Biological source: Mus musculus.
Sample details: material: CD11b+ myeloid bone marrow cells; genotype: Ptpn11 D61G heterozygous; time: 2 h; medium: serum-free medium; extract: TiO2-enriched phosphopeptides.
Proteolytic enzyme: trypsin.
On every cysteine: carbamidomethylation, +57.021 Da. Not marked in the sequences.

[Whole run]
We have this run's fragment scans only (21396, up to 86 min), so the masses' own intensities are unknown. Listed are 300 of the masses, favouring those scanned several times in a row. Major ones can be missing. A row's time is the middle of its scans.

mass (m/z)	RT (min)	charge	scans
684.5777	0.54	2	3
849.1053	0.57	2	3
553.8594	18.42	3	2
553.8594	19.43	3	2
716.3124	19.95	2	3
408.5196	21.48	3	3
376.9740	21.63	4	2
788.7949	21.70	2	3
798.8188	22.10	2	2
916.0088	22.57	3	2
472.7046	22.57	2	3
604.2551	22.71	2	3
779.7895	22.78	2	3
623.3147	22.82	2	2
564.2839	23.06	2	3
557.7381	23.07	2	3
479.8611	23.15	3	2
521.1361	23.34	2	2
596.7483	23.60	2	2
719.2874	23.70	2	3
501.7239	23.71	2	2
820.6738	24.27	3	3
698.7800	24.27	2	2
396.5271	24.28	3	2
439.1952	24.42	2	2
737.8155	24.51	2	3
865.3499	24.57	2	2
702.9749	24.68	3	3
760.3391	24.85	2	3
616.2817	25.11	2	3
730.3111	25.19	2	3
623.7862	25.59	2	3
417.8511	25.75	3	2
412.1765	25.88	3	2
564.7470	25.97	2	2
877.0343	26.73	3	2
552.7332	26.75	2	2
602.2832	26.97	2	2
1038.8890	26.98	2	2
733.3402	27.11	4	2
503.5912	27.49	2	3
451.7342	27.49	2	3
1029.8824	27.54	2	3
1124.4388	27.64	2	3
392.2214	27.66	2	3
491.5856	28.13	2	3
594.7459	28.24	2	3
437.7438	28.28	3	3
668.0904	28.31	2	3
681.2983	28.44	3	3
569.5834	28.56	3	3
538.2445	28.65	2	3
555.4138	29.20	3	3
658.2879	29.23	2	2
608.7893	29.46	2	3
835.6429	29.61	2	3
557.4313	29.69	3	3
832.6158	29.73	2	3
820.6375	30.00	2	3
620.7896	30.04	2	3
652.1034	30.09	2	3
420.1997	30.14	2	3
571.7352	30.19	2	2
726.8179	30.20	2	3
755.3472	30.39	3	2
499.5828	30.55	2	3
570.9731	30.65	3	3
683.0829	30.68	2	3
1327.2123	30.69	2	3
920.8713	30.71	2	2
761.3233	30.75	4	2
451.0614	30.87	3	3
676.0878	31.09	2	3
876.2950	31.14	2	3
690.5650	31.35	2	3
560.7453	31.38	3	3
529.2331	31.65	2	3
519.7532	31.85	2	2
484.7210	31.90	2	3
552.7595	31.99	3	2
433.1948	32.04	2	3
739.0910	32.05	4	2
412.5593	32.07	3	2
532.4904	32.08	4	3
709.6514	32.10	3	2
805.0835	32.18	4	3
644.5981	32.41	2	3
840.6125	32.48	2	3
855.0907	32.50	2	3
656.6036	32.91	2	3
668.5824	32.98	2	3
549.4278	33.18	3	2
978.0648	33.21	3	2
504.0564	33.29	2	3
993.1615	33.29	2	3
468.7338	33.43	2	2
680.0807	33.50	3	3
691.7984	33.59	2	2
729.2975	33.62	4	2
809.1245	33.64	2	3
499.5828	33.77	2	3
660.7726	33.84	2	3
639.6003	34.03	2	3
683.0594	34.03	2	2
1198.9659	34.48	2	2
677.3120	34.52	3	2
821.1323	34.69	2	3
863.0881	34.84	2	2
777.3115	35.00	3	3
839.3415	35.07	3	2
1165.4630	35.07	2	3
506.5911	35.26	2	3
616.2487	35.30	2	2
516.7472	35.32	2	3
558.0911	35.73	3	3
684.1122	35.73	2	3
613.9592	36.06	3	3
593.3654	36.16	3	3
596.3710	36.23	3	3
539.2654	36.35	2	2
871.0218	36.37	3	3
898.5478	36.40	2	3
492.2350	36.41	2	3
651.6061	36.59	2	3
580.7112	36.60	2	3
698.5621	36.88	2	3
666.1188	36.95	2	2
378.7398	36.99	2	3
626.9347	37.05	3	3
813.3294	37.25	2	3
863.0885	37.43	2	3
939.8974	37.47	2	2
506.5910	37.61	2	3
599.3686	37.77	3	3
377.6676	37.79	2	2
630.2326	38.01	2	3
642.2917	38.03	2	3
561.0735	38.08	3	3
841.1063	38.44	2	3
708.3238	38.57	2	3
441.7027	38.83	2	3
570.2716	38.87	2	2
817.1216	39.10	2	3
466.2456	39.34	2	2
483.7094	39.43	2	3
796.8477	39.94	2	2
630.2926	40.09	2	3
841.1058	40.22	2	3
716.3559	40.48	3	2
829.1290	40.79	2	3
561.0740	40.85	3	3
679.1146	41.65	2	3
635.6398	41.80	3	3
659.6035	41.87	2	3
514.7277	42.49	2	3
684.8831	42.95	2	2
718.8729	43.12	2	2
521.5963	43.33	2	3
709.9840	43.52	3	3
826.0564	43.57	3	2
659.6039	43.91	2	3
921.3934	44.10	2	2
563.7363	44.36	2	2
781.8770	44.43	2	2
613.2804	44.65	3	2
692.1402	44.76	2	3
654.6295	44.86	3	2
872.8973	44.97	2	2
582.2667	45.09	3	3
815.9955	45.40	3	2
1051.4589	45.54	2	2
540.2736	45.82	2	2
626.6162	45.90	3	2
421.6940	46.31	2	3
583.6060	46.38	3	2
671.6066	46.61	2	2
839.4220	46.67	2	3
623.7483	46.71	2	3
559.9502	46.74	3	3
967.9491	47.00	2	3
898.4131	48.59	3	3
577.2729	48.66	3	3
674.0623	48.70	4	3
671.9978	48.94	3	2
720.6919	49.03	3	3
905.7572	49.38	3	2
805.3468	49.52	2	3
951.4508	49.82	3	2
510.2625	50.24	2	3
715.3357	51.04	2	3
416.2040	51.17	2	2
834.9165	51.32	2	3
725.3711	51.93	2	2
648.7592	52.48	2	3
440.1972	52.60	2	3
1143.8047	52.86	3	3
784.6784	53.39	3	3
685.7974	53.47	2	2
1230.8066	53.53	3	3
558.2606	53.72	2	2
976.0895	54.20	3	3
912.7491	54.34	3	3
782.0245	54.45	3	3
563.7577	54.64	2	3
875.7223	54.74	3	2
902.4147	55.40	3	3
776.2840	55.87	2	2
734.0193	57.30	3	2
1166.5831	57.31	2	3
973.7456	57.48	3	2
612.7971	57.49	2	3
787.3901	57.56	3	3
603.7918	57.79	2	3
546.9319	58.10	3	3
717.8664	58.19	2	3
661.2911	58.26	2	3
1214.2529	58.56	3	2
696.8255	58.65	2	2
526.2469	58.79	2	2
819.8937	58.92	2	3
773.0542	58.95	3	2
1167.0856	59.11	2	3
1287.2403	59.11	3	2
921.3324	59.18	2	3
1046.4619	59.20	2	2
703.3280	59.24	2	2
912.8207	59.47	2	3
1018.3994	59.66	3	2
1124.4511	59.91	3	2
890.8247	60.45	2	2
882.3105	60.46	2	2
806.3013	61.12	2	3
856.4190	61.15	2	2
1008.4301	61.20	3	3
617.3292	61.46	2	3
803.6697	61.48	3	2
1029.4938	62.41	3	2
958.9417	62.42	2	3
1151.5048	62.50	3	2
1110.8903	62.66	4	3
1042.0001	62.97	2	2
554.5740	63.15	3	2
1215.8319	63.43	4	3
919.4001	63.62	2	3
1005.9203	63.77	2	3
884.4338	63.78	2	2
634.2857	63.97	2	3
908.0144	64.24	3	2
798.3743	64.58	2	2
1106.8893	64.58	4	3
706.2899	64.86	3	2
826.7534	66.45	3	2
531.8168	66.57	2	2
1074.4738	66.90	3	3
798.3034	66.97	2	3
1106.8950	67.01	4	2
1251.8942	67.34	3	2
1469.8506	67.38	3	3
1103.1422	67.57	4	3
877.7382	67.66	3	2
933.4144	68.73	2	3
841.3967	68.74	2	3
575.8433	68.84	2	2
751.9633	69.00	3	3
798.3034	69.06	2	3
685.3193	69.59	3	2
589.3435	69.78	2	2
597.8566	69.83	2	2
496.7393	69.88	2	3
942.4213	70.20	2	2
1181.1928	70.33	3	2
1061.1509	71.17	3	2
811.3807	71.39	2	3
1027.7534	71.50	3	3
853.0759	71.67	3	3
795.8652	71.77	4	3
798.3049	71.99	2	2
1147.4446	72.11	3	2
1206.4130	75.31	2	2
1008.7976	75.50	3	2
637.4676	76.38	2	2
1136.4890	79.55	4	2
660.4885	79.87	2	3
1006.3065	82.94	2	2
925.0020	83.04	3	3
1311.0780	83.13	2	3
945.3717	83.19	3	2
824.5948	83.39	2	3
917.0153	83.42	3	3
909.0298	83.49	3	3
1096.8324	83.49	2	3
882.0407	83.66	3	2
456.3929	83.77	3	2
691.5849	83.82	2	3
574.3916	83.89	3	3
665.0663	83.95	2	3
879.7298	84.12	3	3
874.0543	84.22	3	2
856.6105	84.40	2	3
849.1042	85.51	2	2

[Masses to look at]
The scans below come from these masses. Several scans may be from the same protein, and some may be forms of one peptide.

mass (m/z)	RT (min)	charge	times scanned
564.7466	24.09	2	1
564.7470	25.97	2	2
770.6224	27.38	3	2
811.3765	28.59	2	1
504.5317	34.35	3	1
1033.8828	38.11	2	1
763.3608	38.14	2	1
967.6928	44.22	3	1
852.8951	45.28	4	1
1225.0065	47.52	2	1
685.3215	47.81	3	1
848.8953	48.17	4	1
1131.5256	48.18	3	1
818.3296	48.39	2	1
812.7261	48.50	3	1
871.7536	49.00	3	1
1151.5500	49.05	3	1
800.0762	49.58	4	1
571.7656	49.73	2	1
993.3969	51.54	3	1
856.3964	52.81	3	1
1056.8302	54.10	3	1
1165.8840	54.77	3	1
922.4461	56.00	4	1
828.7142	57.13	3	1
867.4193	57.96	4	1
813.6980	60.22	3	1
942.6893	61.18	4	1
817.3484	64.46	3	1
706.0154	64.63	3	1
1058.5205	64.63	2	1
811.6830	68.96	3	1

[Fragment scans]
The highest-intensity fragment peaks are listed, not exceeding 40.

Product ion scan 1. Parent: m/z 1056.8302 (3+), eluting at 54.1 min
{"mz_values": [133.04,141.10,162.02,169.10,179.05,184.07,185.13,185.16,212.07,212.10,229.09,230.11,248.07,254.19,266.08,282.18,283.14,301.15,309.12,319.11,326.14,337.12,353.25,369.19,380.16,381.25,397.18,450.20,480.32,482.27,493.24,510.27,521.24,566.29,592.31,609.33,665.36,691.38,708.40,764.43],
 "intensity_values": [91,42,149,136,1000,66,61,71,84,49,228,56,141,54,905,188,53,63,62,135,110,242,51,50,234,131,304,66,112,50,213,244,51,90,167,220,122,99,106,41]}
Putative peptide: NNPAIVVIGNNGQINYDHQNDGATQALASC
Match confidence: 0.90
Runners-up: none in contention
Source protein: Protein ERGIC-53 (Lman1, Q9D0F3)
Peak annotations: C(cam) immonium at 133.04; internal-PA-CO at 141.10; internal-PA at 169.10; y1 at 179.05; internal-AI at 185.13; b2-NH3 at 212.07; internal-NP at 212.10; b2 at 229.09; internal-TQ at 230.11; y2-H2O at 248.07; y2 at 266.08; internal-PAI at 282.18; internal-NPA at 283.14; internal-ATQ at 301.15; b3-NH3 at 309.12; y3-H2O at 319.11; b3 at 326.14; y3 at 337.12; a4 at 369.19; b4-NH3 at 380.16; internal-PAIV at 381.25; b4 at 397.18; y4 at 450.20; internal-PAIVV at 480.32; a5 at 482.27; b5-NH3 at 493.24; b5 at 510.27; y5 at 521.24; b6-NH3 at 592.31; b6 at 609.33; b7-NH3 at 691.38; b7 at 708.40

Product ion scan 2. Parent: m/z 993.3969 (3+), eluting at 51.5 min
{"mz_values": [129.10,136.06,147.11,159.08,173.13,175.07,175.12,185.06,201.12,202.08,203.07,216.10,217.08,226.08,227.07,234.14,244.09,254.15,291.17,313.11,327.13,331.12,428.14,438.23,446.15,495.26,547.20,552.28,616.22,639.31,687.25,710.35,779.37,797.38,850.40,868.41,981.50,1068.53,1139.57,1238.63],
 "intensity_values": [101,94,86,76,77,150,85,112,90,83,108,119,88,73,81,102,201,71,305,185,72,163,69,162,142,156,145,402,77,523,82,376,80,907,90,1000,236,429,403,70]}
Putative peptide: DSQDTSAEQS[Phospho]DHDDEVASLASASGGFGSK
Match confidence: 0.75
Runners-up: DSQDTS[Phospho]AEQSDHDDEVASLASASGGFGSK 0.25
The peaks do not settle the modification site.
Source protein: Enhancer of mRNA-decapping protein 4 (Edc4, Q3UJB9)
Peak annotations (top candidate): y1-H2O at 129.10; y1 at 147.11; internal-SA at 159.08; internal-SL-CO at 173.13; a2 at 175.07; b2-H2O at 185.06; internal-SL at 201.12; internal-SGG at 202.08; b2 at 203.07; internal-SQ at 216.10; internal-DT at 217.08; y2 at 234.14; internal-QD at 244.09; y3 at 291.17; b3-H2O at 313.11; b3 at 331.12; b4-H2O at 428.14; y4 at 438.23; b4 at 446.15; y5 at 495.26; b5 at 547.20; y6 at 552.28; b6-H2O at 616.22; y7 at 639.31; b7-H2O at 687.25; y8 at 710.35; y9-H2O at 779.37; y9 at 797.38; y10-H2O at 850.40; y10 at 868.41; y11 at 981.50; y12 at 1068.53; y13 at 1139.57; y14 at 1238.63

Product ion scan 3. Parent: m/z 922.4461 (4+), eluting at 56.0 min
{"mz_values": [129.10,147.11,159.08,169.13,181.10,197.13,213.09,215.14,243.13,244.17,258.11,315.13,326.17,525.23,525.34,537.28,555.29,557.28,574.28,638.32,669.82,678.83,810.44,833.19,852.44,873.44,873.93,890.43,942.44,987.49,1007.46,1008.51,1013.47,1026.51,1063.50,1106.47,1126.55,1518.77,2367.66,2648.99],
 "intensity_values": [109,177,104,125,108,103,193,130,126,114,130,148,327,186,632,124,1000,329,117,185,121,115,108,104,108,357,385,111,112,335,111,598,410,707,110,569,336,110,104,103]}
Putative peptide: ANQSRPNSSALETLGGEALTNGGLELPSSVT[Phospho]PSHSK
Match confidence: 0.70
Runners-up: ANQSRPNSSALETLGGEALTNGGLELPSSVTPS[Phospho]HSK 0.05; ANQSRPNSSALETLGGEALTNGGLELPSS[Phospho]VTPSHSK 0.05
The peaks do not settle the modification site.
Source protein: Serine/threonine-protein kinase 10 (Stk10, O55098)
Peak annotations (top candidate): y1-H2O at 129.10; y1 at 147.11; internal-SA at 159.08; internal-TL-H2O at 197.13; internal-TL at 215.14; internal-LE at 243.13; internal-GEA at 258.11; internal-GGEA at 315.13; y5-H2O at 537.28; y5 at 555.29; b5 at 557.28; y6-H3PO4 at 638.32; b13-H2O 2+ at 669.82; b13 2+ at 678.83; b9 at 942.44; y10-H3PO4 at 1008.51; b10 at 1013.47; y10 at 1106.47; b11 at 1126.55

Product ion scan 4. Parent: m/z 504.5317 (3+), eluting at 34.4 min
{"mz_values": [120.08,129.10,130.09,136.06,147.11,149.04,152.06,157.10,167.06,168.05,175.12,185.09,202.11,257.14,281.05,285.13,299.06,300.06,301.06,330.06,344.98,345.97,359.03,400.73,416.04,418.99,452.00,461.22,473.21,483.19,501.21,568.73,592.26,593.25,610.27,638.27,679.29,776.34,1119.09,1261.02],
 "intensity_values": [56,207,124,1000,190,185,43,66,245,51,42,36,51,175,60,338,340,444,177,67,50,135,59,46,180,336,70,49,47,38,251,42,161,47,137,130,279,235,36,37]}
Putative peptide: HFSEHPSMS[Phospho]NMK
Match confidence: 0.70
Runners-up: HFSEHPS[Phospho]MSNMK 0.25
The peaks do not settle the modification site.
Source protein: 17S U2 SnRNP complex component HTATSF1 (Htatsf1, Q8BGC0)
Peak annotations (top candidate): F immonium at 120.08; y1-H2O at 129.10; y1-NH3 at 130.09; y1 at 147.11; a2 at 257.14; b2 at 285.13; y4-H3PO4 at 461.22; a4 at 473.21; b4-H2O at 483.19; b4 at 501.21; b10-H3PO4 2+ at 568.73; y5-H3PO4 at 592.26; a5 at 610.27; b5 at 638.27; y6-H3PO4 at 679.29; y7-H3PO4 at 776.34

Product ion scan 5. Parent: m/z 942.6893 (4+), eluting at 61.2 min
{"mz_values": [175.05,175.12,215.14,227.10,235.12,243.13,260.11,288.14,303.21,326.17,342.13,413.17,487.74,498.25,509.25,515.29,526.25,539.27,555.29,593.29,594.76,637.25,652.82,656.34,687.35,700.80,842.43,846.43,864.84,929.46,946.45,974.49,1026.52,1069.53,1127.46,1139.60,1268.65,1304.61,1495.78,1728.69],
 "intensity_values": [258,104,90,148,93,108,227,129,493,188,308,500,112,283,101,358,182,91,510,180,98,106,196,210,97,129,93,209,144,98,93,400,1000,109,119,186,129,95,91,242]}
Putative peptide: ANQS[Phospho]RPNSS[Phospho]ALETLGGEALTNGGLELPSSVTPSHSK isolated at M+1
Match confidence: 0.40
Runners-up: ANQS[Phospho]RPNS[Phospho]SALETLGGEALTNGGLELPSSVTPSHSK isolated at M+1 0.30; ANQSRPNS[Phospho]S[Phospho]ALETLGGEALTNGGLELPSSVTPSHSK isolated at M+1 0.10
The peaks do not settle the modification site.
Source protein: Serine/threonine-protein kinase 10 (Stk10, O55098)
Peak annotations (top candidate): b5-H3PO4 at 539.27; y5 at 555.29; b11-H3PO4 2+ at 594.76; b5 at 637.25; y6 at 656.34; y8 at 842.43; y9 at 929.46; y10 at 1026.52; y22 2+ at 1069.53; b21-H2O 2+ at 1127.46; y11 at 1139.60; y12 at 1268.65; y15 at 1495.78

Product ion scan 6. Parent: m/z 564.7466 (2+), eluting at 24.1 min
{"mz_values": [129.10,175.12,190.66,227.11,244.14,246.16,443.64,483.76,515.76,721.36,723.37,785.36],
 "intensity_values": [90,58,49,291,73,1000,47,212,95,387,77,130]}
Putative peptide: SRPLS[Phospho]M[Oxidation]DAR
Match confidence: 0.90
Runners-up: none in contention
Source protein: Serine/threonine-protein kinase 10 (Stk10, O55098)
Peak annotations: y1 at 175.12; b2-NH3 at 227.11; b2 at 244.14; y2 at 246.16; prec-H3PO4 2+ at 515.76; b7-H3PO4 at 785.36

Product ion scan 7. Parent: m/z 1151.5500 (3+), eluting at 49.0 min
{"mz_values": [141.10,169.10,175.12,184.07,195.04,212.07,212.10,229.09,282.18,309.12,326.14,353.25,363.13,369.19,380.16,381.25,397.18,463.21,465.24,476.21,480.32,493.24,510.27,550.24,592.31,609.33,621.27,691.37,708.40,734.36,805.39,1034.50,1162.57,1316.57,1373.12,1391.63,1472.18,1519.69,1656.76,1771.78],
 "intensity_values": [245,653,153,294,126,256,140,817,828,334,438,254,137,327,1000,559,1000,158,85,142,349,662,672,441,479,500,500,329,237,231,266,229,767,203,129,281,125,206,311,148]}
Compared with scan 1, the neutral mass is about 284.16 Da heavier. Recurring here: scan 1's b2, b3, b4, b5, b6 and b7. Shifted by that mass: scan 1's y1 to 463.21 (y3 here), y2 to 550.24 (y4 here), y3 to 621.27 (y5 here), y4 to 734.36 (y6 here), y5 to 805.39 (y7 here).
Putative peptide: NNPAIVVIGNNGQINYDHQNDGATQALASCQR
Match confidence: 0.99
Runners-up: none in contention
Source protein: Protein ERGIC-53 (Lman1, Q9D0F3)
Peak annotations: internal-PA-CO at 141.10; internal-PA at 169.10; y1 at 175.12; b2-NH3 at 212.07; internal-NP at 212.10; b2 at 229.09; internal-PAI at 282.18; b3-NH3 at 309.12; b3 at 326.14; a4 at 369.19; b4-NH3 at 380.16; internal-PAIV at 381.25; b4 at 397.18; y3 at 463.21; internal-PAIVV at 480.32; b5-NH3 at 493.24; b5 at 510.27; y4 at 550.24; b6-NH3 at 592.31; b6 at 609.33; y5 at 621.27; b7-NH3 at 691.37; b7 at 708.40; y6 at 734.36; y7 at 805.39; y9 at 1034.50; y11 at 1162.57; y24 2+ at 1316.57; y25 2+ at 1373.12; y13 at 1391.63; y27 2+ at 1472.18; y14 at 1519.69; y15 at 1656.76; y16 at 1771.78

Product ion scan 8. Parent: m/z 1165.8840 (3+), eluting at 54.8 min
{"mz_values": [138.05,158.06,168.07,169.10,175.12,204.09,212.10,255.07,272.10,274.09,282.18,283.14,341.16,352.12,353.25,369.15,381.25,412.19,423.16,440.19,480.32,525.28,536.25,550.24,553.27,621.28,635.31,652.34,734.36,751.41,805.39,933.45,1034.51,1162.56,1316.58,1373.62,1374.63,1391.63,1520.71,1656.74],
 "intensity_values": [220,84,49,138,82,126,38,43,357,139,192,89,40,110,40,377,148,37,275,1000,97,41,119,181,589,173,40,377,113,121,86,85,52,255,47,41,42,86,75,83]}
Against scan 7, the neutral mass is about 43.00 Da heavier. Recurring here: that scan's y5, y6, y7, y9, y11, y13, y15 and y24 2+. Moved by the same mass: that scan's b2 to 272.10, b3 to 369.15, b4 to 440.19, b5 to 553.27, b6 to 652.34.
Putative peptide: [Carbamyl]-NNPAIVVIGNNGQINYDHQNDGATQALASCQR
Match confidence: 0.90
Runners-up: none in contention
Source protein: Protein ERGIC-53 (Lman1, Q9D0F3)
Peak annotations: b1 at 158.06; internal-PA at 169.10; y1 at 175.12; internal-NP at 212.10; b2-NH3 at 255.07; b2 at 272.10; internal-PAI at 282.18; internal-NPA at 283.14; a3 at 341.16; b3-NH3 at 352.12; b3 at 369.15; internal-PAIV at 381.25; a4 at 412.19; b4-NH3 at 423.16; b4 at 440.19; internal-PAIVV at 480.32; a5 at 525.28; b5-NH3 at 536.25; y4 at 550.24; b5 at 553.27; y5 at 621.28; b6-NH3 at 635.31; b6 at 652.34; y6 at 734.36; b7 at 751.41; y7 at 805.39; y8 at 933.45; y9 at 1034.51; y11 at 1162.56; y24 2+ at 1316.58; y13-H2O at 1373.62; y13-H2O M+1 at 1374.63; y13 at 1391.63; y15 at 1656.74

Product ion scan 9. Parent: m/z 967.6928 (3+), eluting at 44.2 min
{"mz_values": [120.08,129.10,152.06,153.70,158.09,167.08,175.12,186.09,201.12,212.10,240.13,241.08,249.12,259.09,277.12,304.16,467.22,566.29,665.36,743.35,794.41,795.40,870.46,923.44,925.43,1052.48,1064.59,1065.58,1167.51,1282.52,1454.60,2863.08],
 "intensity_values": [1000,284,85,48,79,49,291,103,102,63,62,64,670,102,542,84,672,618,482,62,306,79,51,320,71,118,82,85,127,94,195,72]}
Putative peptide: FEEDS[Phospho]DEKEEEGDDDEEEVVYER
Match confidence: 0.99
Runners-up: none in contention
Source protein: 17S U2 SnRNP complex component HTATSF1 (Htatsf1, Q8BGC0)
Peak annotations: F immonium at 120.08; y1-NH3 at 158.09; y1 at 175.12; internal-EE-H2O at 241.08; a2 at 249.12; internal-EE at 259.09; b2 at 277.12; y2 at 304.16; y3 at 467.22; y4 at 566.29; y5 at 665.36; y6 at 794.41; y7 at 923.44; y8 at 1052.48; y9 at 1167.51; y10 at 1282.52; y12 at 1454.60

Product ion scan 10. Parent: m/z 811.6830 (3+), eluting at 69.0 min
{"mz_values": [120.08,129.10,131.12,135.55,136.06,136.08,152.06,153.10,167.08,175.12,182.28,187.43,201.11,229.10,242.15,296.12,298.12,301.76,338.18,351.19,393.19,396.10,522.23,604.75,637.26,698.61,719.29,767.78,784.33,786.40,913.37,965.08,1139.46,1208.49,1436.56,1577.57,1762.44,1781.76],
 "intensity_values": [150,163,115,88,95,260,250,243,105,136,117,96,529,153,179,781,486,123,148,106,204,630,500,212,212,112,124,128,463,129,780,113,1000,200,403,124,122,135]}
Putative peptide: LQTTDNLLPMS[Phospho]PEEFDEMSR
Match confidence: 0.99
Runners-up: none in contention
Source protein: Signal transducer and activator of transcription 1 (Stat1, P42225)
Peak annotations: F immonium at 120.08; y1 at 175.12; internal-PM-CO at 201.11; internal-PM at 229.10; b2 at 242.15; y3 at 393.19; internal-PMS[Phospho] at 396.10; y4 at 522.23; y10-H3PO4 2+ at 604.75; y5 at 637.26; y12 2+ at 767.78; y6 at 784.33; b7 at 786.40; y7 at 913.37; y9 at 1139.46; y10-H3PO4 at 1208.49

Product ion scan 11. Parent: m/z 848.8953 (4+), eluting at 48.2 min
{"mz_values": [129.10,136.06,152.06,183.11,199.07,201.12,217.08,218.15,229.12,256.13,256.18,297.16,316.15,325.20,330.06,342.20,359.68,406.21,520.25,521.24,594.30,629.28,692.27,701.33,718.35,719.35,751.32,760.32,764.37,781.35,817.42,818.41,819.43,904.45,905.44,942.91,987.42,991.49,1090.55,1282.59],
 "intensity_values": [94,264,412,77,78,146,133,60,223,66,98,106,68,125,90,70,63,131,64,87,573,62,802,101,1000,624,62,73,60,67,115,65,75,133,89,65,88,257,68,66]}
Putative peptide: RVS[Phospho]GPDPKPGSNCSPAQSALSEVSSVPTNGMAK
Match confidence: 0.90
Runners-up: none in contention
Source protein: Ubiquitin-like modifier-activating enzyme 1 (Uba1, Q02053)
Peak annotations: y1-H2O at 129.10; internal-SE-H2O at 199.07; y2-NH3 at 201.12; internal-SE at 217.08; y2 at 218.15; internal-EV at 229.12; internal-SPA at 256.13; b2 at 256.18; internal-PAQ at 297.16; internal-SEV at 316.15; b3-H3PO4 at 325.20; y7 2+ at 359.68; y4 at 406.21; y5 at 520.25; b6-H3PO4 at 594.30; b6 at 692.27; y7-NH3 at 701.33; y7 at 718.35; b14-H2O 2+ at 751.32; b14 2+ at 760.32; y8 at 817.42; y9 at 904.45; b18-H2O 2+ at 942.91; b19 2+ at 987.42; y10 at 991.49; y11 at 1090.55

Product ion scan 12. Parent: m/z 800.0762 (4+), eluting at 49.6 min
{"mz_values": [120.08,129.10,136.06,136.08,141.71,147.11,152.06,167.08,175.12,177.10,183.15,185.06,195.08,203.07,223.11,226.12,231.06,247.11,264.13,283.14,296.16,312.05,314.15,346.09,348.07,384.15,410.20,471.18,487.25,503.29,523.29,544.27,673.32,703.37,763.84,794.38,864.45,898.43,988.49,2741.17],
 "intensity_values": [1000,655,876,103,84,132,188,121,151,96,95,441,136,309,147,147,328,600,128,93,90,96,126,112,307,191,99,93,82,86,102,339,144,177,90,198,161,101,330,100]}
Putative peptide: DDDAS[Phospho]DKVFEDNSNEKLFDEEEGPNEK isolated at M+2
Match confidence: 0.35
Runners-up: DDDASDKVFEDNS[Phospho]NEKLFDEEEGPNEK isolated at M+2 0.25
The peaks do not settle the modification site.
Source protein: 17S U2 SnRNP complex component HTATSF1 (Htatsf1, Q8BGC0), if the peptide is right
Peak annotations (top candidate): F immonium at 120.08; y1-H2O at 129.10; y1 at 147.11; a2 at 203.07; b2 at 231.06; b3 at 346.09; y4 at 487.25; y5 at 544.27; y6 at 673.32

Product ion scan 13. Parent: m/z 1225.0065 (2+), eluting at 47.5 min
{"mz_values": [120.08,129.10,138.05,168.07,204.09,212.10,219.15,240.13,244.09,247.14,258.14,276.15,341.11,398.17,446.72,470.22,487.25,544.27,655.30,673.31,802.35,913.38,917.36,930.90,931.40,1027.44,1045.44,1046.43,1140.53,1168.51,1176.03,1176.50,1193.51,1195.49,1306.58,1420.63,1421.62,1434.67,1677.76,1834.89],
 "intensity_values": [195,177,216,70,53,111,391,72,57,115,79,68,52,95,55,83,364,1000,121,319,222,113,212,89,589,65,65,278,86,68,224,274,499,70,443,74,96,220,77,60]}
Putative peptide: VFEDNS[Phospho]NEKLFDEEEGPNEK
Match confidence: 0.99
Runners-up: none in contention
Source protein: 17S U2 SnRNP complex component HTATSF1 (Htatsf1, Q8BGC0)
Peak annotations: F immonium at 120.08; y1-H2O at 129.10; internal-PN at 212.10; a2 at 219.15; internal-NE at 244.09; b2 at 247.14; y2-H2O at 258.14; y2 at 276.15; internal-EGPN at 398.17; y4-NH3 at 470.22; y4 at 487.25; y5 at 544.27; y6-H2O at 655.30; y6 at 673.31; y7 at 802.35; y8-H2O at 913.38; b8-H3PO4 at 917.36; y16-H3PO4 2+ at 930.90; y8 at 931.40; b9-H3PO4 at 1045.44; y9 at 1046.43; prec-H3PO4 2+ at 1176.03; y10 at 1193.51; y11 at 1306.58; b12-H3PO4 at 1420.63; b12-H3PO4 M+1 at 1421.62; y12 at 1434.67; y14 at 1677.76

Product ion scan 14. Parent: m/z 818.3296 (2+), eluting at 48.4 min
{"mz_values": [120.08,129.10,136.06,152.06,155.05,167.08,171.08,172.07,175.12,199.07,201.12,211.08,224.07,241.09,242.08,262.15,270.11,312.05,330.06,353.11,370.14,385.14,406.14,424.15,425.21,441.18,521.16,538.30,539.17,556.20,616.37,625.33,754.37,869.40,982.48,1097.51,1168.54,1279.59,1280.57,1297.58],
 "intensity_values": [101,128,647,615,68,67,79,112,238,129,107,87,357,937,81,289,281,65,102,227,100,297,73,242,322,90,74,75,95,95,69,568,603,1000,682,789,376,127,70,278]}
Putative peptide: NGS[Phospho]EADIDESLYSR
Match confidence: 0.99
Runners-up: none in contention
Source protein: Ubiquitin-like modifier-activating enzyme 1 (Uba1, Q02053)
Peak annotations: b2-NH3 at 155.05; b2 at 172.07; y1 at 175.12; internal-SL at 201.12; b3-H3PO4 at 241.09; y2 at 262.15; b4-H3PO4 at 370.14; y3 at 425.21; b5-H3PO4 at 441.18; y4 at 538.30; b6-H3PO4 at 556.20; y5 at 625.33; y6 at 754.37; y7 at 869.40; y8 at 982.48; y9 at 1097.51; y10 at 1168.54; y11-H2O at 1279.59; y11-NH3 at 1280.57; y11 at 1297.58

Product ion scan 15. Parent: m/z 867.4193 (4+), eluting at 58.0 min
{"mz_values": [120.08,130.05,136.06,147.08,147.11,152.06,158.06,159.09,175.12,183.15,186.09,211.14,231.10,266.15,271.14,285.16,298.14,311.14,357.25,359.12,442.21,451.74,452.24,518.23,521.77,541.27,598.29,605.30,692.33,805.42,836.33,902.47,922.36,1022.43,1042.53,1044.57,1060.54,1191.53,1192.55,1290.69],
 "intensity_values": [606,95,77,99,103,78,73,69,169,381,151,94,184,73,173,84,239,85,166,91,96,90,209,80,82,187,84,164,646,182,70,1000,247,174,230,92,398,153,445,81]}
Putative peptide: TEQPS[Phospho]PVVHSFPHPELPEAFVGTPISNTSQR isolated at M+1
Match confidence: 0.50
Runners-up: TEQPSPVVHS[Phospho]FPHPELPEAFVGTPISNTSQR isolated at M+1 0.10
The peaks do not settle the modification site.
Source protein: Protein ELYS (Ahctf1, Q8CJF7), if the peptide is right
Peak annotations (top candidate): F immonium at 120.08; y1 at 175.12; internal-LP-CO at 183.15; internal-LP at 211.14; b2 at 231.10; internal-PEA at 298.14; y8 2+ at 451.74; y8 2+ M+1 at 452.24; y10-H2O 2+ at 521.77; y5 at 605.30; y6 at 692.33; y7 at 805.42; y8 at 902.47; y10-H2O at 1042.53; y10 at 1060.54

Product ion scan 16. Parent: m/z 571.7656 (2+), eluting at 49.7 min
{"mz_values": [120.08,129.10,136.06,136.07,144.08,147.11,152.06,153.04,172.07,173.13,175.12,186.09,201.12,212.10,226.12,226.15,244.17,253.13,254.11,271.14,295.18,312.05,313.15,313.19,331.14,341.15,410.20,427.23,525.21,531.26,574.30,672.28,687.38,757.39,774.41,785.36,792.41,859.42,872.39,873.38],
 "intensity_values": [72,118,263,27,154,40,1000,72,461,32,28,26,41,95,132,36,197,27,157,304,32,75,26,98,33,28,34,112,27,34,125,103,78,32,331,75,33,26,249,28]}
Putative peptide: NGVSLFNS[Phospho]PK
Match confidence: 0.99
Runners-up: none in contention
Source protein: Protein ELYS (Ahctf1, Q8CJF7)
Peak annotations: F immonium at 120.08; y1-H2O at 129.10; a2 at 144.08; y1 at 147.11; b2 at 172.07; internal-SL-CO at 173.13; internal-SL at 201.12; y2-H2O at 226.15; y2 at 244.17; b3-H2O at 253.13; b3-NH3 at 254.11; b3 at 271.14; y3-H3PO4 at 313.19; b4-NH3 at 341.15; y4-H3PO4 at 427.23; y4 at 525.21; y5-H3PO4 at 574.30; y5 at 672.28; y6-H3PO4 at 687.38; y7-H3PO4 at 774.41; y6 at 785.36; y7 at 872.39

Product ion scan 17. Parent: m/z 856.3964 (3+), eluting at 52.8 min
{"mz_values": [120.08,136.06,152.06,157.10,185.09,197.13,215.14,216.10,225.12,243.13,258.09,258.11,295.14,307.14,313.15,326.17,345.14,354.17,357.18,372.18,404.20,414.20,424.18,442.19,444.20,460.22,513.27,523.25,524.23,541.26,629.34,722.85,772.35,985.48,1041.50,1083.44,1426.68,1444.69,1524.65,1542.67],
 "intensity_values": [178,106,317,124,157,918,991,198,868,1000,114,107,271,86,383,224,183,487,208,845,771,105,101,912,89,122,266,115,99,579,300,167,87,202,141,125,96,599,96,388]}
Putative peptide: ELELPSQEVPSFQGTES[Phospho]PKPCK
Match confidence: 0.85
Runners-up: ELELPSQEVPSFQGT[Phospho]ESPKPCK 0.05
The peaks do not settle the modification site.
Source protein: Inactive rhomboid protein 2 (Rhbdf2, Q80WQ6)
Peak annotations (top candidate): F immonium at 120.08; internal-PS-CO at 157.10; internal-PS at 185.09; internal-VP at 197.13; a2 at 215.14; internal-SQ at 216.10; b2-H2O at 225.12; b2 at 243.13; internal-PC at 258.09; internal-QE at 258.11; internal-PSQ-H2O at 295.14; y2 at 307.14; internal-PSQ at 313.15; internal-EVP at 326.17; internal-SQE at 345.14; b3-H2O at 354.17; internal-QEV at 357.18; b3 at 372.18; y3 at 404.20; internal-PSQE at 442.19; internal-PSFQ at 460.22; internal-PSQEV at 541.26; y5 at 629.34; y13-H3PO4 2+ at 722.85; y9-H3PO4 at 985.48; y9 at 1083.44; y13-H3PO4 at 1444.69; y13-H2O at 1524.65; y13 at 1542.67

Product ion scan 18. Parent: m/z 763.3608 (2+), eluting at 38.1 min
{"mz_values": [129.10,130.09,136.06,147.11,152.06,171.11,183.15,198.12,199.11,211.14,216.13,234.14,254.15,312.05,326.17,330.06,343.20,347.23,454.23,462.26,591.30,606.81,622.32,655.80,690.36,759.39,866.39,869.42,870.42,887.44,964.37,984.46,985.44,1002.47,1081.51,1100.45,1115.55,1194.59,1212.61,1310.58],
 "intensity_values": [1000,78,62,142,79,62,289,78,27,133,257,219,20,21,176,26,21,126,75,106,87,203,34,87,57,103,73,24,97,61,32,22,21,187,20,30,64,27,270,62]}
Putative peptide: SKPLDQS[Phospho]VEDLSK
Match confidence: 0.99
Runners-up: none in contention
Source protein: Formin-like protein 1 (Fmnl1, Q9JL26)
Peak annotations: y1-H2O at 129.10; y1-NH3 at 130.09; y1 at 147.11; internal-PL-CO at 183.15; b2-H2O at 198.12; b2-NH3 at 199.11; internal-PL at 211.14; b2 at 216.13; y2 at 234.14; internal-PLD at 326.17; y3 at 347.23; internal-PLDQ at 454.23; y4 at 462.26; y5 at 591.30; y11-H3PO4 2+ at 606.81; y11 2+ at 655.80; y6 at 690.36; y7-H3PO4 at 759.39; y8-H3PO4 at 887.44; y9-H3PO4 at 1002.47; b10-H3PO4 at 1081.51; y9 at 1100.45; y10-H3PO4 at 1115.55; b11-H3PO4 at 1194.59; y11-H3PO4 at 1212.61; y11 at 1310.58

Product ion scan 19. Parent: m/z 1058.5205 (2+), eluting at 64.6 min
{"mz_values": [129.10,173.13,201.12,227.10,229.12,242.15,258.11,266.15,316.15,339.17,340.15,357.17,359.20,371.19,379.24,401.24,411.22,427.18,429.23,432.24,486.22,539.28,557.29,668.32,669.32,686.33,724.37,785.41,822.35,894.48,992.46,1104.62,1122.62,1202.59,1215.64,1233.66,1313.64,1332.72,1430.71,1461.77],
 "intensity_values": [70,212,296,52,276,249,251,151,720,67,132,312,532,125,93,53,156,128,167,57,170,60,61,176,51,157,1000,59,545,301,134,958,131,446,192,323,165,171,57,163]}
Putative peptide: SLDLQEVEPLGLPQAS[Phospho]PSR
Match confidence: 0.99
Runners-up: none in contention
Source protein: Enhancer of mRNA-decapping protein 4 (Edc4, Q3UJB9)
Peak annotations: a2 at 173.13; b2 at 201.12; internal-EP at 227.10; internal-LD at 229.12; internal-LQ at 242.15; internal-QE at 258.11; b3 at 316.15; internal-DLQ at 357.17; y3 at 359.20; internal-LQE at 371.19; a4 at 401.24; b4-H2O at 411.22; b4 at 429.23; internal-DLQE at 486.22; b5-H2O at 539.28; b5 at 557.29; b6-H2O at 668.32; b6 at 686.33; y7-H3PO4 at 724.37; b7 at 785.41; y7 at 822.35; y9-H3PO4 at 894.48; y9 at 992.46; y11-H3PO4 at 1104.62; y11 at 1202.59; y12-H3PO4 at 1233.66; y12-H2O at 1313.64; y13-H3PO4 at 1332.72; y13 at 1430.71; y14-H3PO4 at 1461.77

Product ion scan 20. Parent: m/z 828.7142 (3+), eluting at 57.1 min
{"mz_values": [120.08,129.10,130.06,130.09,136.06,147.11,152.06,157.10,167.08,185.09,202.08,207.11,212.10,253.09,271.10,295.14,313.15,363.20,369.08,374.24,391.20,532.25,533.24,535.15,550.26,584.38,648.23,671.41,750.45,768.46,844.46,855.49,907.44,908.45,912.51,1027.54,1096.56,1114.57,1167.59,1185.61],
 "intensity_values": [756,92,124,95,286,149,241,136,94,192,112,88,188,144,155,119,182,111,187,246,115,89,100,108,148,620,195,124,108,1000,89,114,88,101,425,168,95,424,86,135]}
Putative peptide: NSS[Phospho]PSISPNTSFASDGSPSPLGGIK
Match confidence: 0.95
Runners-up: none in contention
Source protein: 5'-3' exoribonuclease 2 (Xrn2, Q9DBR1)
Peak annotations: F immonium at 120.08; y1-H2O at 129.10; y1-NH3 at 130.09; y1 at 147.11; internal-PS-CO at 157.10; internal-PS-H2O at 167.08; internal-PS at 185.09; b2 at 202.08; internal-PN at 212.10; b3-H3PO4 at 271.10; internal-PNT-H2O at 295.14; internal-PNT at 313.15; b3 at 369.08; y4 at 374.24; b5-H2O at 535.15; y6 at 584.38; b6-H2O at 648.23; y7 at 671.41; y8-H2O at 750.45; y8 at 768.46; y9 at 855.49; y10 at 912.51; y11 at 1027.54; y12-H2O at 1096.56; y12 at 1114.57; y13-H2O at 1167.59; y13 at 1185.61

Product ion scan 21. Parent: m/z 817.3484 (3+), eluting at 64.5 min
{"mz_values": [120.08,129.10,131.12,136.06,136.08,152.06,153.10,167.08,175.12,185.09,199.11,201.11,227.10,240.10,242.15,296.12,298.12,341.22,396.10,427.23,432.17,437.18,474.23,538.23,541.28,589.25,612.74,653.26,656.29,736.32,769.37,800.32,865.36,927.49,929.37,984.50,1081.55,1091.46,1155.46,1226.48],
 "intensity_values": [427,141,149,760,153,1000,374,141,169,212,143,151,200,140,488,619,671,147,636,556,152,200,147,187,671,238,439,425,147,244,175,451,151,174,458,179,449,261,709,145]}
Putative peptide: LQTTDNLLPMS[Phospho]PEEFDEM[Oxidation]SR isolated at M+1
Match confidence: 0.90
Runners-up: none in contention
Source protein: Signal transducer and activator of transcription 1 (Stat1, P42225)
Peak annotations: F immonium at 120.08; y1 at 175.12; b2 at 242.15; internal-NLL at 341.22; internal-PMS[Phospho] at 396.10; y4 at 538.23; y5-CH4SO at 589.25; y10-H3PO4 2+ at 612.74; y5 at 653.26; b6-NH3 at 656.29; y6-CH4SO at 736.32; b7-NH3 at 769.37; y6 at 800.32; y7-CH4SO at 865.36; y7 at 929.37; y9-CH4SO at 1091.46; y9 at 1155.46

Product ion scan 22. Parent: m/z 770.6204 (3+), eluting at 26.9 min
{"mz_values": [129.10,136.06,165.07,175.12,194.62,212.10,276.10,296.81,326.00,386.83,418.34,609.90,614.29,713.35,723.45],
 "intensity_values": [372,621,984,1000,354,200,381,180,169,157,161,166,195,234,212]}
Putative peptide: M[Oxidation]QNS[Phospho]DDERPQVS[Phospho]DEDGRR
Match confidence: 0.60
Runners-up: none in contention
Source protein: RNA polymerase-associated protein LEO1 (Leo1, Q5XJE5), if the peptide is right
Peak annotations: y1 at 175.12; y3 2+ at 194.62; b2-CH4SO at 212.10; b2 at 276.10; y5-H2O at 614.29; y12-H3PO4 2+ at 713.35

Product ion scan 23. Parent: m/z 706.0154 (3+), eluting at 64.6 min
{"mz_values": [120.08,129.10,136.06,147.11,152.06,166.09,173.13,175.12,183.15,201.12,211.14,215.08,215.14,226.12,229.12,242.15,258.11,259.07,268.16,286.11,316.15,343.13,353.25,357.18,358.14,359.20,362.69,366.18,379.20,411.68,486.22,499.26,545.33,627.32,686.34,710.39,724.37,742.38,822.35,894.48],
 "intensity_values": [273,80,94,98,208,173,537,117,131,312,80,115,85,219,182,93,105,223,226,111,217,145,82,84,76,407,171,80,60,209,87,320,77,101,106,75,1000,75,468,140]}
Same neutral mass as scan 19, in a different charge state and at about the same time. The peaks in common include scan 19's b2, b3, b6, y3 and y7.
Putative peptide: SLDLQEVEPLGLPQAS[Phospho]PSR
Match confidence: 0.99
Runners-up: none in contention
Source protein: Enhancer of mRNA-decapping protein 4 (Edc4, Q3UJB9)
Peak annotations: a2 at 173.13; y1 at 175.12; internal-PL-CO at 183.15; b2 at 201.12; internal-PL at 211.14; internal-PQ at 226.12; internal-LD at 229.12; internal-LQ at 242.15; internal-QE at 258.11; internal-PLG at 268.16; b3 at 316.15; internal-DLQ at 357.18; y3 at 359.20; y7-H3PO4 2+ at 362.69; y7 2+ at 411.68; internal-DLQE at 486.22; y5-H3PO4 at 499.26; y6-H3PO4 at 627.32; b6 at 686.34; y7-H3PO4 at 724.37; y7 at 822.35; y9-H3PO4 at 894.48

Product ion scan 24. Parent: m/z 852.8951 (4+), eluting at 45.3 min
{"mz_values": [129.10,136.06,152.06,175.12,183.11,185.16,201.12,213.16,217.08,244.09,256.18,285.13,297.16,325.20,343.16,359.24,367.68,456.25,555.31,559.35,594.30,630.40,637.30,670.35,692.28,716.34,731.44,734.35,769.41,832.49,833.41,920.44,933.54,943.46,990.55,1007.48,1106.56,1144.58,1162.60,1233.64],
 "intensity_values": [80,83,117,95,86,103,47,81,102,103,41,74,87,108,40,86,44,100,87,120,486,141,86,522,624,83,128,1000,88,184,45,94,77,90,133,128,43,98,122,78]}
Compared with scan 11, the neutral mass is about 16.00 Da heavier. Recurring here: that scan's b2 and b6. Moved by the same mass, divided by the ion's charge: that scan's y7 to 734.35, y7 2+ to 367.68, y8 to 833.41, y9 to 920.44, y10 to 1007.48.
Putative peptide: RVS[Phospho]GPDPKPGSNCSPAQSALSEVSSVPTNGM[Oxidation]AK
Match confidence: 0.90
Runners-up: none in contention
Source protein: Ubiquitin-like modifier-activating enzyme 1 (Uba1, Q02053)
Peak annotations: y1-H2O at 129.10; y2-NH3 at 201.12; internal-SE at 217.08; b2 at 256.18; internal-PAQ at 297.16; b3-H3PO4 at 325.20; y7 2+ at 367.68; b6-H3PO4 at 594.30; y6 at 637.30; y7-CH4SO at 670.35; b6 at 692.28; y7-H2O at 716.34; y7 at 734.35; y8-CH4SO at 769.41; y8 at 833.41; y9 at 920.44; y10 at 1007.48

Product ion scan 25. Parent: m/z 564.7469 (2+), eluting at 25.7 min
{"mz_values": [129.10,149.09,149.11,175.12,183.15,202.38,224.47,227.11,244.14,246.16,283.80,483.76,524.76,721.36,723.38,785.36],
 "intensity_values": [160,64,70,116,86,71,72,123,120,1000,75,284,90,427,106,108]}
Same precursor as scan 6, but 2 min later. Recurring here: scan 6's b2, y1 and y2.
Putative peptide: SRPLS[Phospho]M[Oxidation]DAR
Match confidence: 0.90
Runners-up: none in contention
Source protein: Serine/threonine-protein kinase 10 (Stk10, O55098)
Peak annotations: y1 at 175.12; b2-NH3 at 227.11; b2 at 244.14; y2 at 246.16; b7-H3PO4 at 785.36

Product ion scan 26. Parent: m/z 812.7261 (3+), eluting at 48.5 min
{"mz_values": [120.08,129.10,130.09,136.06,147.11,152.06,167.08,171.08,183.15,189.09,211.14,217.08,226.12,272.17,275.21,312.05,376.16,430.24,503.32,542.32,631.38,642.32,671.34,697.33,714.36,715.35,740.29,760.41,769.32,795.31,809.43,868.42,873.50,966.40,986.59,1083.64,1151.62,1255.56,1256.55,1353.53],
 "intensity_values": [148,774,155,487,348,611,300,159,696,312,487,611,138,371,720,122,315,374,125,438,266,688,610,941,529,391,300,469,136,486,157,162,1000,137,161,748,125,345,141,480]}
Putative peptide: TDSVRT[Phospho]PESEGNPLLEQLDKK
Match confidence: 0.50
Runners-up: TDS[Phospho]VRTPESEGNPLLEQLDKK 0.50
The peaks do not settle the modification site.
Source protein: Jun dimerization protein 2 (Jdp2, P97875)
Peak annotations (top candidate): y1-H2O at 129.10; y1-NH3 at 130.09; y1 at 147.11; internal-PL-CO at 183.15; a2 at 189.09; internal-PL at 211.14; b2 at 217.08; y2 at 275.21; y4 at 503.32; y9 2+ at 542.32; y5 at 631.38; b6-H3PO4 at 642.32; b6 at 740.29; y6 at 760.41; b8-H3PO4 at 868.42; y7 at 873.50; b8 at 966.40; y8 at 986.59; y9 at 1083.64; b12-H3PO4 at 1255.56; b12 at 1353.53

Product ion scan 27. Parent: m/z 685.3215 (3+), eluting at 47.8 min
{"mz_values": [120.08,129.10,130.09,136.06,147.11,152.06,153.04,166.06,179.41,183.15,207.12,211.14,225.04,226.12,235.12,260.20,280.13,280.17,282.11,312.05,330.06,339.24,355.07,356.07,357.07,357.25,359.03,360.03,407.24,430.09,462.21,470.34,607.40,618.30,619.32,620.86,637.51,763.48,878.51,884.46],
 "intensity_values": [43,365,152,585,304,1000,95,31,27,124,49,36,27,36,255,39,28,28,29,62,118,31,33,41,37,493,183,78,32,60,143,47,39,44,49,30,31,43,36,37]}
Putative peptide: GVPHSAS[Phospho]PVS[Phospho]PDGVHIPLK
Match confidence: 0.70
Runners-up: GVPHS[Phospho]ASPVS[Phospho]PDGVHIPLK 0.20
The peaks do not settle the modification site.
Source protein: Inactive rhomboid protein 2 (Rhbdf2, Q80WQ6)
Peak annotations (top candidate): a2 at 129.10; y1-NH3 at 130.09; y1 at 147.11; y2 at 260.20; y3-H2O at 339.24; y3 at 357.25; internal-GVHI at 407.24; y4 at 470.34; b7-H3PO4 at 618.30; y12-H3PO4 2+ at 620.86; y7 at 763.48; y8 at 878.51

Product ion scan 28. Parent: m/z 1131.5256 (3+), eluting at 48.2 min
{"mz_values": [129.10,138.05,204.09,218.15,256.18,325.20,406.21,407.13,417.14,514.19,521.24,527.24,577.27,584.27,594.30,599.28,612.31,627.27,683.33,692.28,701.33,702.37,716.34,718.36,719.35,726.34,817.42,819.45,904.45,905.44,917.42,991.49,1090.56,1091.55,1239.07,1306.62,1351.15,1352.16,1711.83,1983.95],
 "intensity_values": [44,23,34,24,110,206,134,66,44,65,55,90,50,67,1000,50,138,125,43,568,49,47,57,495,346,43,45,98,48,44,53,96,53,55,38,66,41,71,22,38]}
Same neutral mass as scan 11, in a different charge state and at about the same time. The peaks in common include scan 11's b6, y2, y4, y7, y8, y9, y10 and y11.
Putative peptide: RVS[Phospho]GPDPKPGSNCSPAQSALSEVSSVPTNGMAK
Match confidence: 0.90
Runners-up: none in contention
Source protein: Ubiquitin-like modifier-activating enzyme 1 (Uba1, Q02053)
Peak annotations: y1-H2O at 129.10; y2 at 218.15; b2 at 256.18; b3-H3PO4 at 325.20; y4 at 406.21; b10-H2O 2+ at 527.24; b6-H3PO4 at 594.30; b6 at 692.28; y7-NH3 at 701.33; y7 at 718.36; y8 at 817.42; b8-H3PO4 at 819.45; y9 at 904.45; b8 at 917.42; y10 at 991.49; y11 at 1090.56; y13 at 1306.62; y27 2+ at 1351.15

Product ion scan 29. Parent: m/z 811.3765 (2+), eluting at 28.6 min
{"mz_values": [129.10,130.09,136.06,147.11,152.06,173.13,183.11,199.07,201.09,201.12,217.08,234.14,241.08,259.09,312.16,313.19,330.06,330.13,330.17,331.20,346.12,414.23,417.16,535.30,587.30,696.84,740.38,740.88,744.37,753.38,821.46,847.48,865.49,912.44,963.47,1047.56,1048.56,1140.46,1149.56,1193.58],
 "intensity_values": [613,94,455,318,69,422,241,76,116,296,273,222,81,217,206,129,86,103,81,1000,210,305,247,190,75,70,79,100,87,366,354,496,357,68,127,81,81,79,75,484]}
Putative peptide: LSEEAEPRPTT[Phospho]PSK
Match confidence: 0.95
Runners-up: none in contention
Source protein: Serine/threonine-protein kinase 10 (Stk10, O55098)
Peak annotations: y1-H2O at 129.10; y1-NH3 at 130.09; y1 at 147.11; a2 at 173.13; b2-H2O at 183.11; internal-SE-H2O at 199.07; internal-EA at 201.09; b2 at 201.12; internal-SE at 217.08; y2 at 234.14; internal-EE-H2O at 241.08; internal-EE at 259.09; b3-H2O at 312.16; y3-H2O at 313.19; internal-EEA at 330.13; b3 at 330.17; y3 at 331.20; internal-SEE at 346.12; y4-H3PO4 at 414.23; y8-H3PO4 at 865.49; b8 at 912.44; y8 at 963.47; b11-H3PO4 at 1193.58

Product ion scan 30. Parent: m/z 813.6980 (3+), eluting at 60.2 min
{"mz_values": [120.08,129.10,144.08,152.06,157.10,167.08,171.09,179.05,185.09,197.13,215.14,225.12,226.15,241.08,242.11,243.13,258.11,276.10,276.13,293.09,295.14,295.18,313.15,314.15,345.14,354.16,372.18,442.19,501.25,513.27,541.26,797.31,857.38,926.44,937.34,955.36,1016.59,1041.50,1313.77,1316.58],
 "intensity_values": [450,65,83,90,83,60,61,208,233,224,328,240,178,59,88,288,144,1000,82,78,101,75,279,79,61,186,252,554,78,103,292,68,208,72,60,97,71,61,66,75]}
Against scan 17, the neutral mass is about 128.10 Da lighter. Recurring here: scan 17's b2 and b3. Shifted by that mass: scan 17's y2 to 179.05 (y1 here), y3 to 276.10 (y2 here), y5 to 501.25 (y4 here), y9 to 955.36 (y8 here).
Putative peptide: ELELPSQEVPSFQGTES[Phospho]PKPC
Match confidence: 0.85
Runners-up: none in contention
Source protein: Inactive rhomboid protein 2 (Rhbdf2, Q80WQ6)
Peak annotations: F immonium at 120.08; internal-PS-CO at 157.10; internal-PS-H2O at 167.08; y1 at 179.05; internal-PS at 185.09; internal-VP at 197.13; a2 at 215.14; b2-H2O at 225.12; internal-PK at 226.15; b2 at 243.13; internal-QE at 258.11; y2 at 276.10; internal-FQ at 276.13; internal-PSQ-H2O at 295.14; internal-PSQ at 313.15; internal-SQE at 345.14; b3-H2O at 354.16; b3 at 372.18; internal-PSQE at 442.19; y4 at 501.25; internal-PSQEV at 541.26; y8-H3PO4 at 857.38; y8-H2O at 937.34; y8 at 955.36; y12-H3PO4 at 1316.58

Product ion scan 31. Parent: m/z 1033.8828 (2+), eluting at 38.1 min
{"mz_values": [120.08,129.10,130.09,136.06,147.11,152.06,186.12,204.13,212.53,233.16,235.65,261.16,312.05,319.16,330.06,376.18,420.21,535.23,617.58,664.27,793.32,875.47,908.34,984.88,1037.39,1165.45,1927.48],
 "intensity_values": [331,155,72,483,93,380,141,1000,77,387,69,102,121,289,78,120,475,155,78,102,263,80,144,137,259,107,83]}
Putative peptide: LFDDS[Phospho]DEKEDEEDTDGK
Match confidence: 0.99
Runners-up: none in contention
Source protein: 17S U2 SnRNP complex component HTATSF1 (Htatsf1, Q8BGC0)
Peak annotations: F immonium at 120.08; y1-H2O at 129.10; y1-NH3 at 130.09; y1 at 147.11; y2-H2O at 186.12; y2 at 204.13; a2 at 233.16; b2 at 261.16; y3 at 319.16; b3 at 376.18; y4 at 420.21; y5 at 535.23; y6 at 664.27; y7 at 793.32; y8 at 908.34; prec-H3PO4 2+ at 984.88; y9 at 1037.39

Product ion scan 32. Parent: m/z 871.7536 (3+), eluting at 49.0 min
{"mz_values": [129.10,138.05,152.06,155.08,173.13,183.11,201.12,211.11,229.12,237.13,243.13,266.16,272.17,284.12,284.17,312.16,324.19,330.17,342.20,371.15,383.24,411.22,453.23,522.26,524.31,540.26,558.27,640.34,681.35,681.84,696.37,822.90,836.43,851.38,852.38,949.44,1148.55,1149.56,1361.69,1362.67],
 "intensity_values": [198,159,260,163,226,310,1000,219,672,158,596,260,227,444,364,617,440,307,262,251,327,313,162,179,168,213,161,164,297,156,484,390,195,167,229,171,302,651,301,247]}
Putative peptide: EVLESILSPGEPGDQKAS[Phospho]PTDVHK
Match confidence: 0.90
Runners-up: none in contention
Source protein: Phostensin (Ppp1r18, Q8BQ30)
Peak annotations: y1-H2O at 129.10; internal-PG at 155.08; a2 at 201.12; b2-H2O at 211.11; b2 at 229.12; internal-VH at 237.13; internal-LE at 243.13; y2-H2O at 266.16; internal-PGE at 284.12; y2 at 284.17; internal-LES-H2O at 312.16; b3-H2O at 324.19; internal-LES at 330.17; b3 at 342.20; internal-SPGE at 371.15; y3 at 383.24; b4-H2O at 453.23; b5-H2O at 540.26; b5 at 558.27; y13-H3PO4 2+ at 681.35; y6 at 696.37; y16-H3PO4 2+ at 822.90; y8-H3PO4 at 836.43; y13-H3PO4 at 1361.69

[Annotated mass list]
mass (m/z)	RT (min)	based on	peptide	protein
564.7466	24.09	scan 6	SRPLS[Phospho]M[Oxidation]DAR	Stk10
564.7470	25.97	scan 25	SRPLS[Phospho]M[Oxidation]DAR	Stk10
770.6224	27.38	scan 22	M[Oxidation]QNS[Phospho]DDERPQVS[Phospho]DEDGRR (uncertain)	Leo1, if the peptide is right
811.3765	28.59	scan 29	LSEEAEPRPTT[Phospho]PSK	Stk10
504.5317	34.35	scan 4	HFSEHPSMS[Phospho]NMK (site uncertain)	Htatsf1
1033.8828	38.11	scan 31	LFDDS[Phospho]DEKEDEEDTDGK	Htatsf1
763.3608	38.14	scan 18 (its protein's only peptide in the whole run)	SKPLDQS[Phospho]VEDLSK	Fmnl1 (rests on one peptide)
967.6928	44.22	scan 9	FEEDS[Phospho]DEKEEEGDDDEEEVVYER	Htatsf1
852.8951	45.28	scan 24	RVS[Phospho]GPDPKPGSNCSPAQSALSEVSSVPTNGM[Oxidation]AK	Uba1
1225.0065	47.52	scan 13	VFEDNS[Phospho]NEKLFDEEEGPNEK	Htatsf1
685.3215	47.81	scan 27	GVPHSAS[Phospho]PVS[Phospho]PDGVHIPLK (site uncertain)	Rhbdf2
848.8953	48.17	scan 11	RVS[Phospho]GPDPKPGSNCSPAQSALSEVSSVPTNGMAK	Uba1
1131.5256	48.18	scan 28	RVS[Phospho]GPDPKPGSNCSPAQSALSEVSSVPTNGMAK	Uba1
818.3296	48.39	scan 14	NGS[Phospho]EADIDESLYSR	Uba1
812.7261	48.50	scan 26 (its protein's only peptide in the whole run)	TDSVRT[Phospho]PESEGNPLLEQLDKK (site uncertain)	Jdp2 (rests on one peptide)
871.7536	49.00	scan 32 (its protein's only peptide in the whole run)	EVLESILSPGEPGDQKAS[Phospho]PTDVHK	Ppp1r18 (rests on one peptide)
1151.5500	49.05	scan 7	NNPAIVVIGNNGQINYDHQNDGATQALASCQR	Lman1
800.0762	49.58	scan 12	DDDAS[Phospho]DKVFEDNSNEKLFDEEEGPNEK isolated at M+2 (only a guess)	Htatsf1, if the peptide is right
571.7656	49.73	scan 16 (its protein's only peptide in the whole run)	NGVSLFNS[Phospho]PK	Ahctf1 (rests on one peptide)
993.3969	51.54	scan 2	DSQDTSAEQS[Phospho]DHDDEVASLASASGGFGSK (site uncertain)	Edc4
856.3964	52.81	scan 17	ELELPSQEVPSFQGTES[Phospho]PKPCK (site uncertain)	Rhbdf2
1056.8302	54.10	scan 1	NNPAIVVIGNNGQINYDHQNDGATQALASC	Lman1
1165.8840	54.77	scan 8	[Carbamyl]-NNPAIVVIGNNGQINYDHQNDGATQALASCQR	Lman1
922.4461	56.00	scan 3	ANQSRPNSSALETLGGEALTNGGLELPSSVT[Phospho]PSHSK (site uncertain)	Stk10
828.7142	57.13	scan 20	NSS[Phospho]PSISPNTSFASDGSPSPLGGIK	Xrn2
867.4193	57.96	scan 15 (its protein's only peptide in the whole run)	TEQPS[Phospho]PVVHSFPHPELPEAFVGTPISNTSQR isolated at M+1 (uncertain)	Ahctf1, if the peptide is right (rests on one peptide)
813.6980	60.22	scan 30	ELELPSQEVPSFQGTES[Phospho]PKPC	Rhbdf2
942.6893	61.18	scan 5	ANQS[Phospho]RPNSS[Phospho]ALETLGGEALTNGGLELPSSVTPSHSK isolated at M+1 (site uncertain)	Stk10
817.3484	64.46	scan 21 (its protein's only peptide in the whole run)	LQTTDNLLPMS[Phospho]PEEFDEM[Oxidation]SR isolated at M+1	Stat1 (rests on one peptide)
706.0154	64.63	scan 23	SLDLQEVEPLGLPQAS[Phospho]PSR	Edc4
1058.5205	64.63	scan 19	SLDLQEVEPLGLPQAS[Phospho]PSR	Edc4
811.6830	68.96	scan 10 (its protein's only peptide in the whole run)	LQTTDNLLPMS[Phospho]PEEFDEMSR	Stat1 (rests on one peptide)

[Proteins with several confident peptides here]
- Scans 1, 7 and 8: 2 peptides of Protein ERGIC-53 (Lman1, Q9D0F3). These scans cover residues 169-200 of its 517 residues.
- Scans 2, 19 and 23: 2 peptides of Enhancer of mRNA-decapping protein 4 (Edc4, Q3UJB9). These scans cover residues 712-730 and 875-903 of its 1406 residues.
- Scans 3, 5, 6, 25 and 29: 3 peptides of Serine/threonine-protein kinase 10 (Stk10, O55098). These scans cover residues 412-420, 446-481 and 940-953 of its 966 residues.
- Scans 4, 9, 13 and 31: 4 peptides of 17S U2 SnRNP complex component HTATSF1 (Htatsf1, Q8BGC0). These scans cover residues 402-413, 617-639, 675-691 and 700-719 of its 757 residues. Scan 12 may belong here too.
- Scans 11, 14, 24 and 28: 2 peptides of Ubiquitin-like modifier-activating enzyme 1 (Uba1, Q02053). These scans cover residues 11-57 of its 1058 residues.
- Scans 17, 27 and 30: 3 peptides of Inactive rhomboid protein 2 (Rhbdf2, Q80WQ6). These scans cover residues 131-152 and 289-307 of its 827 residues.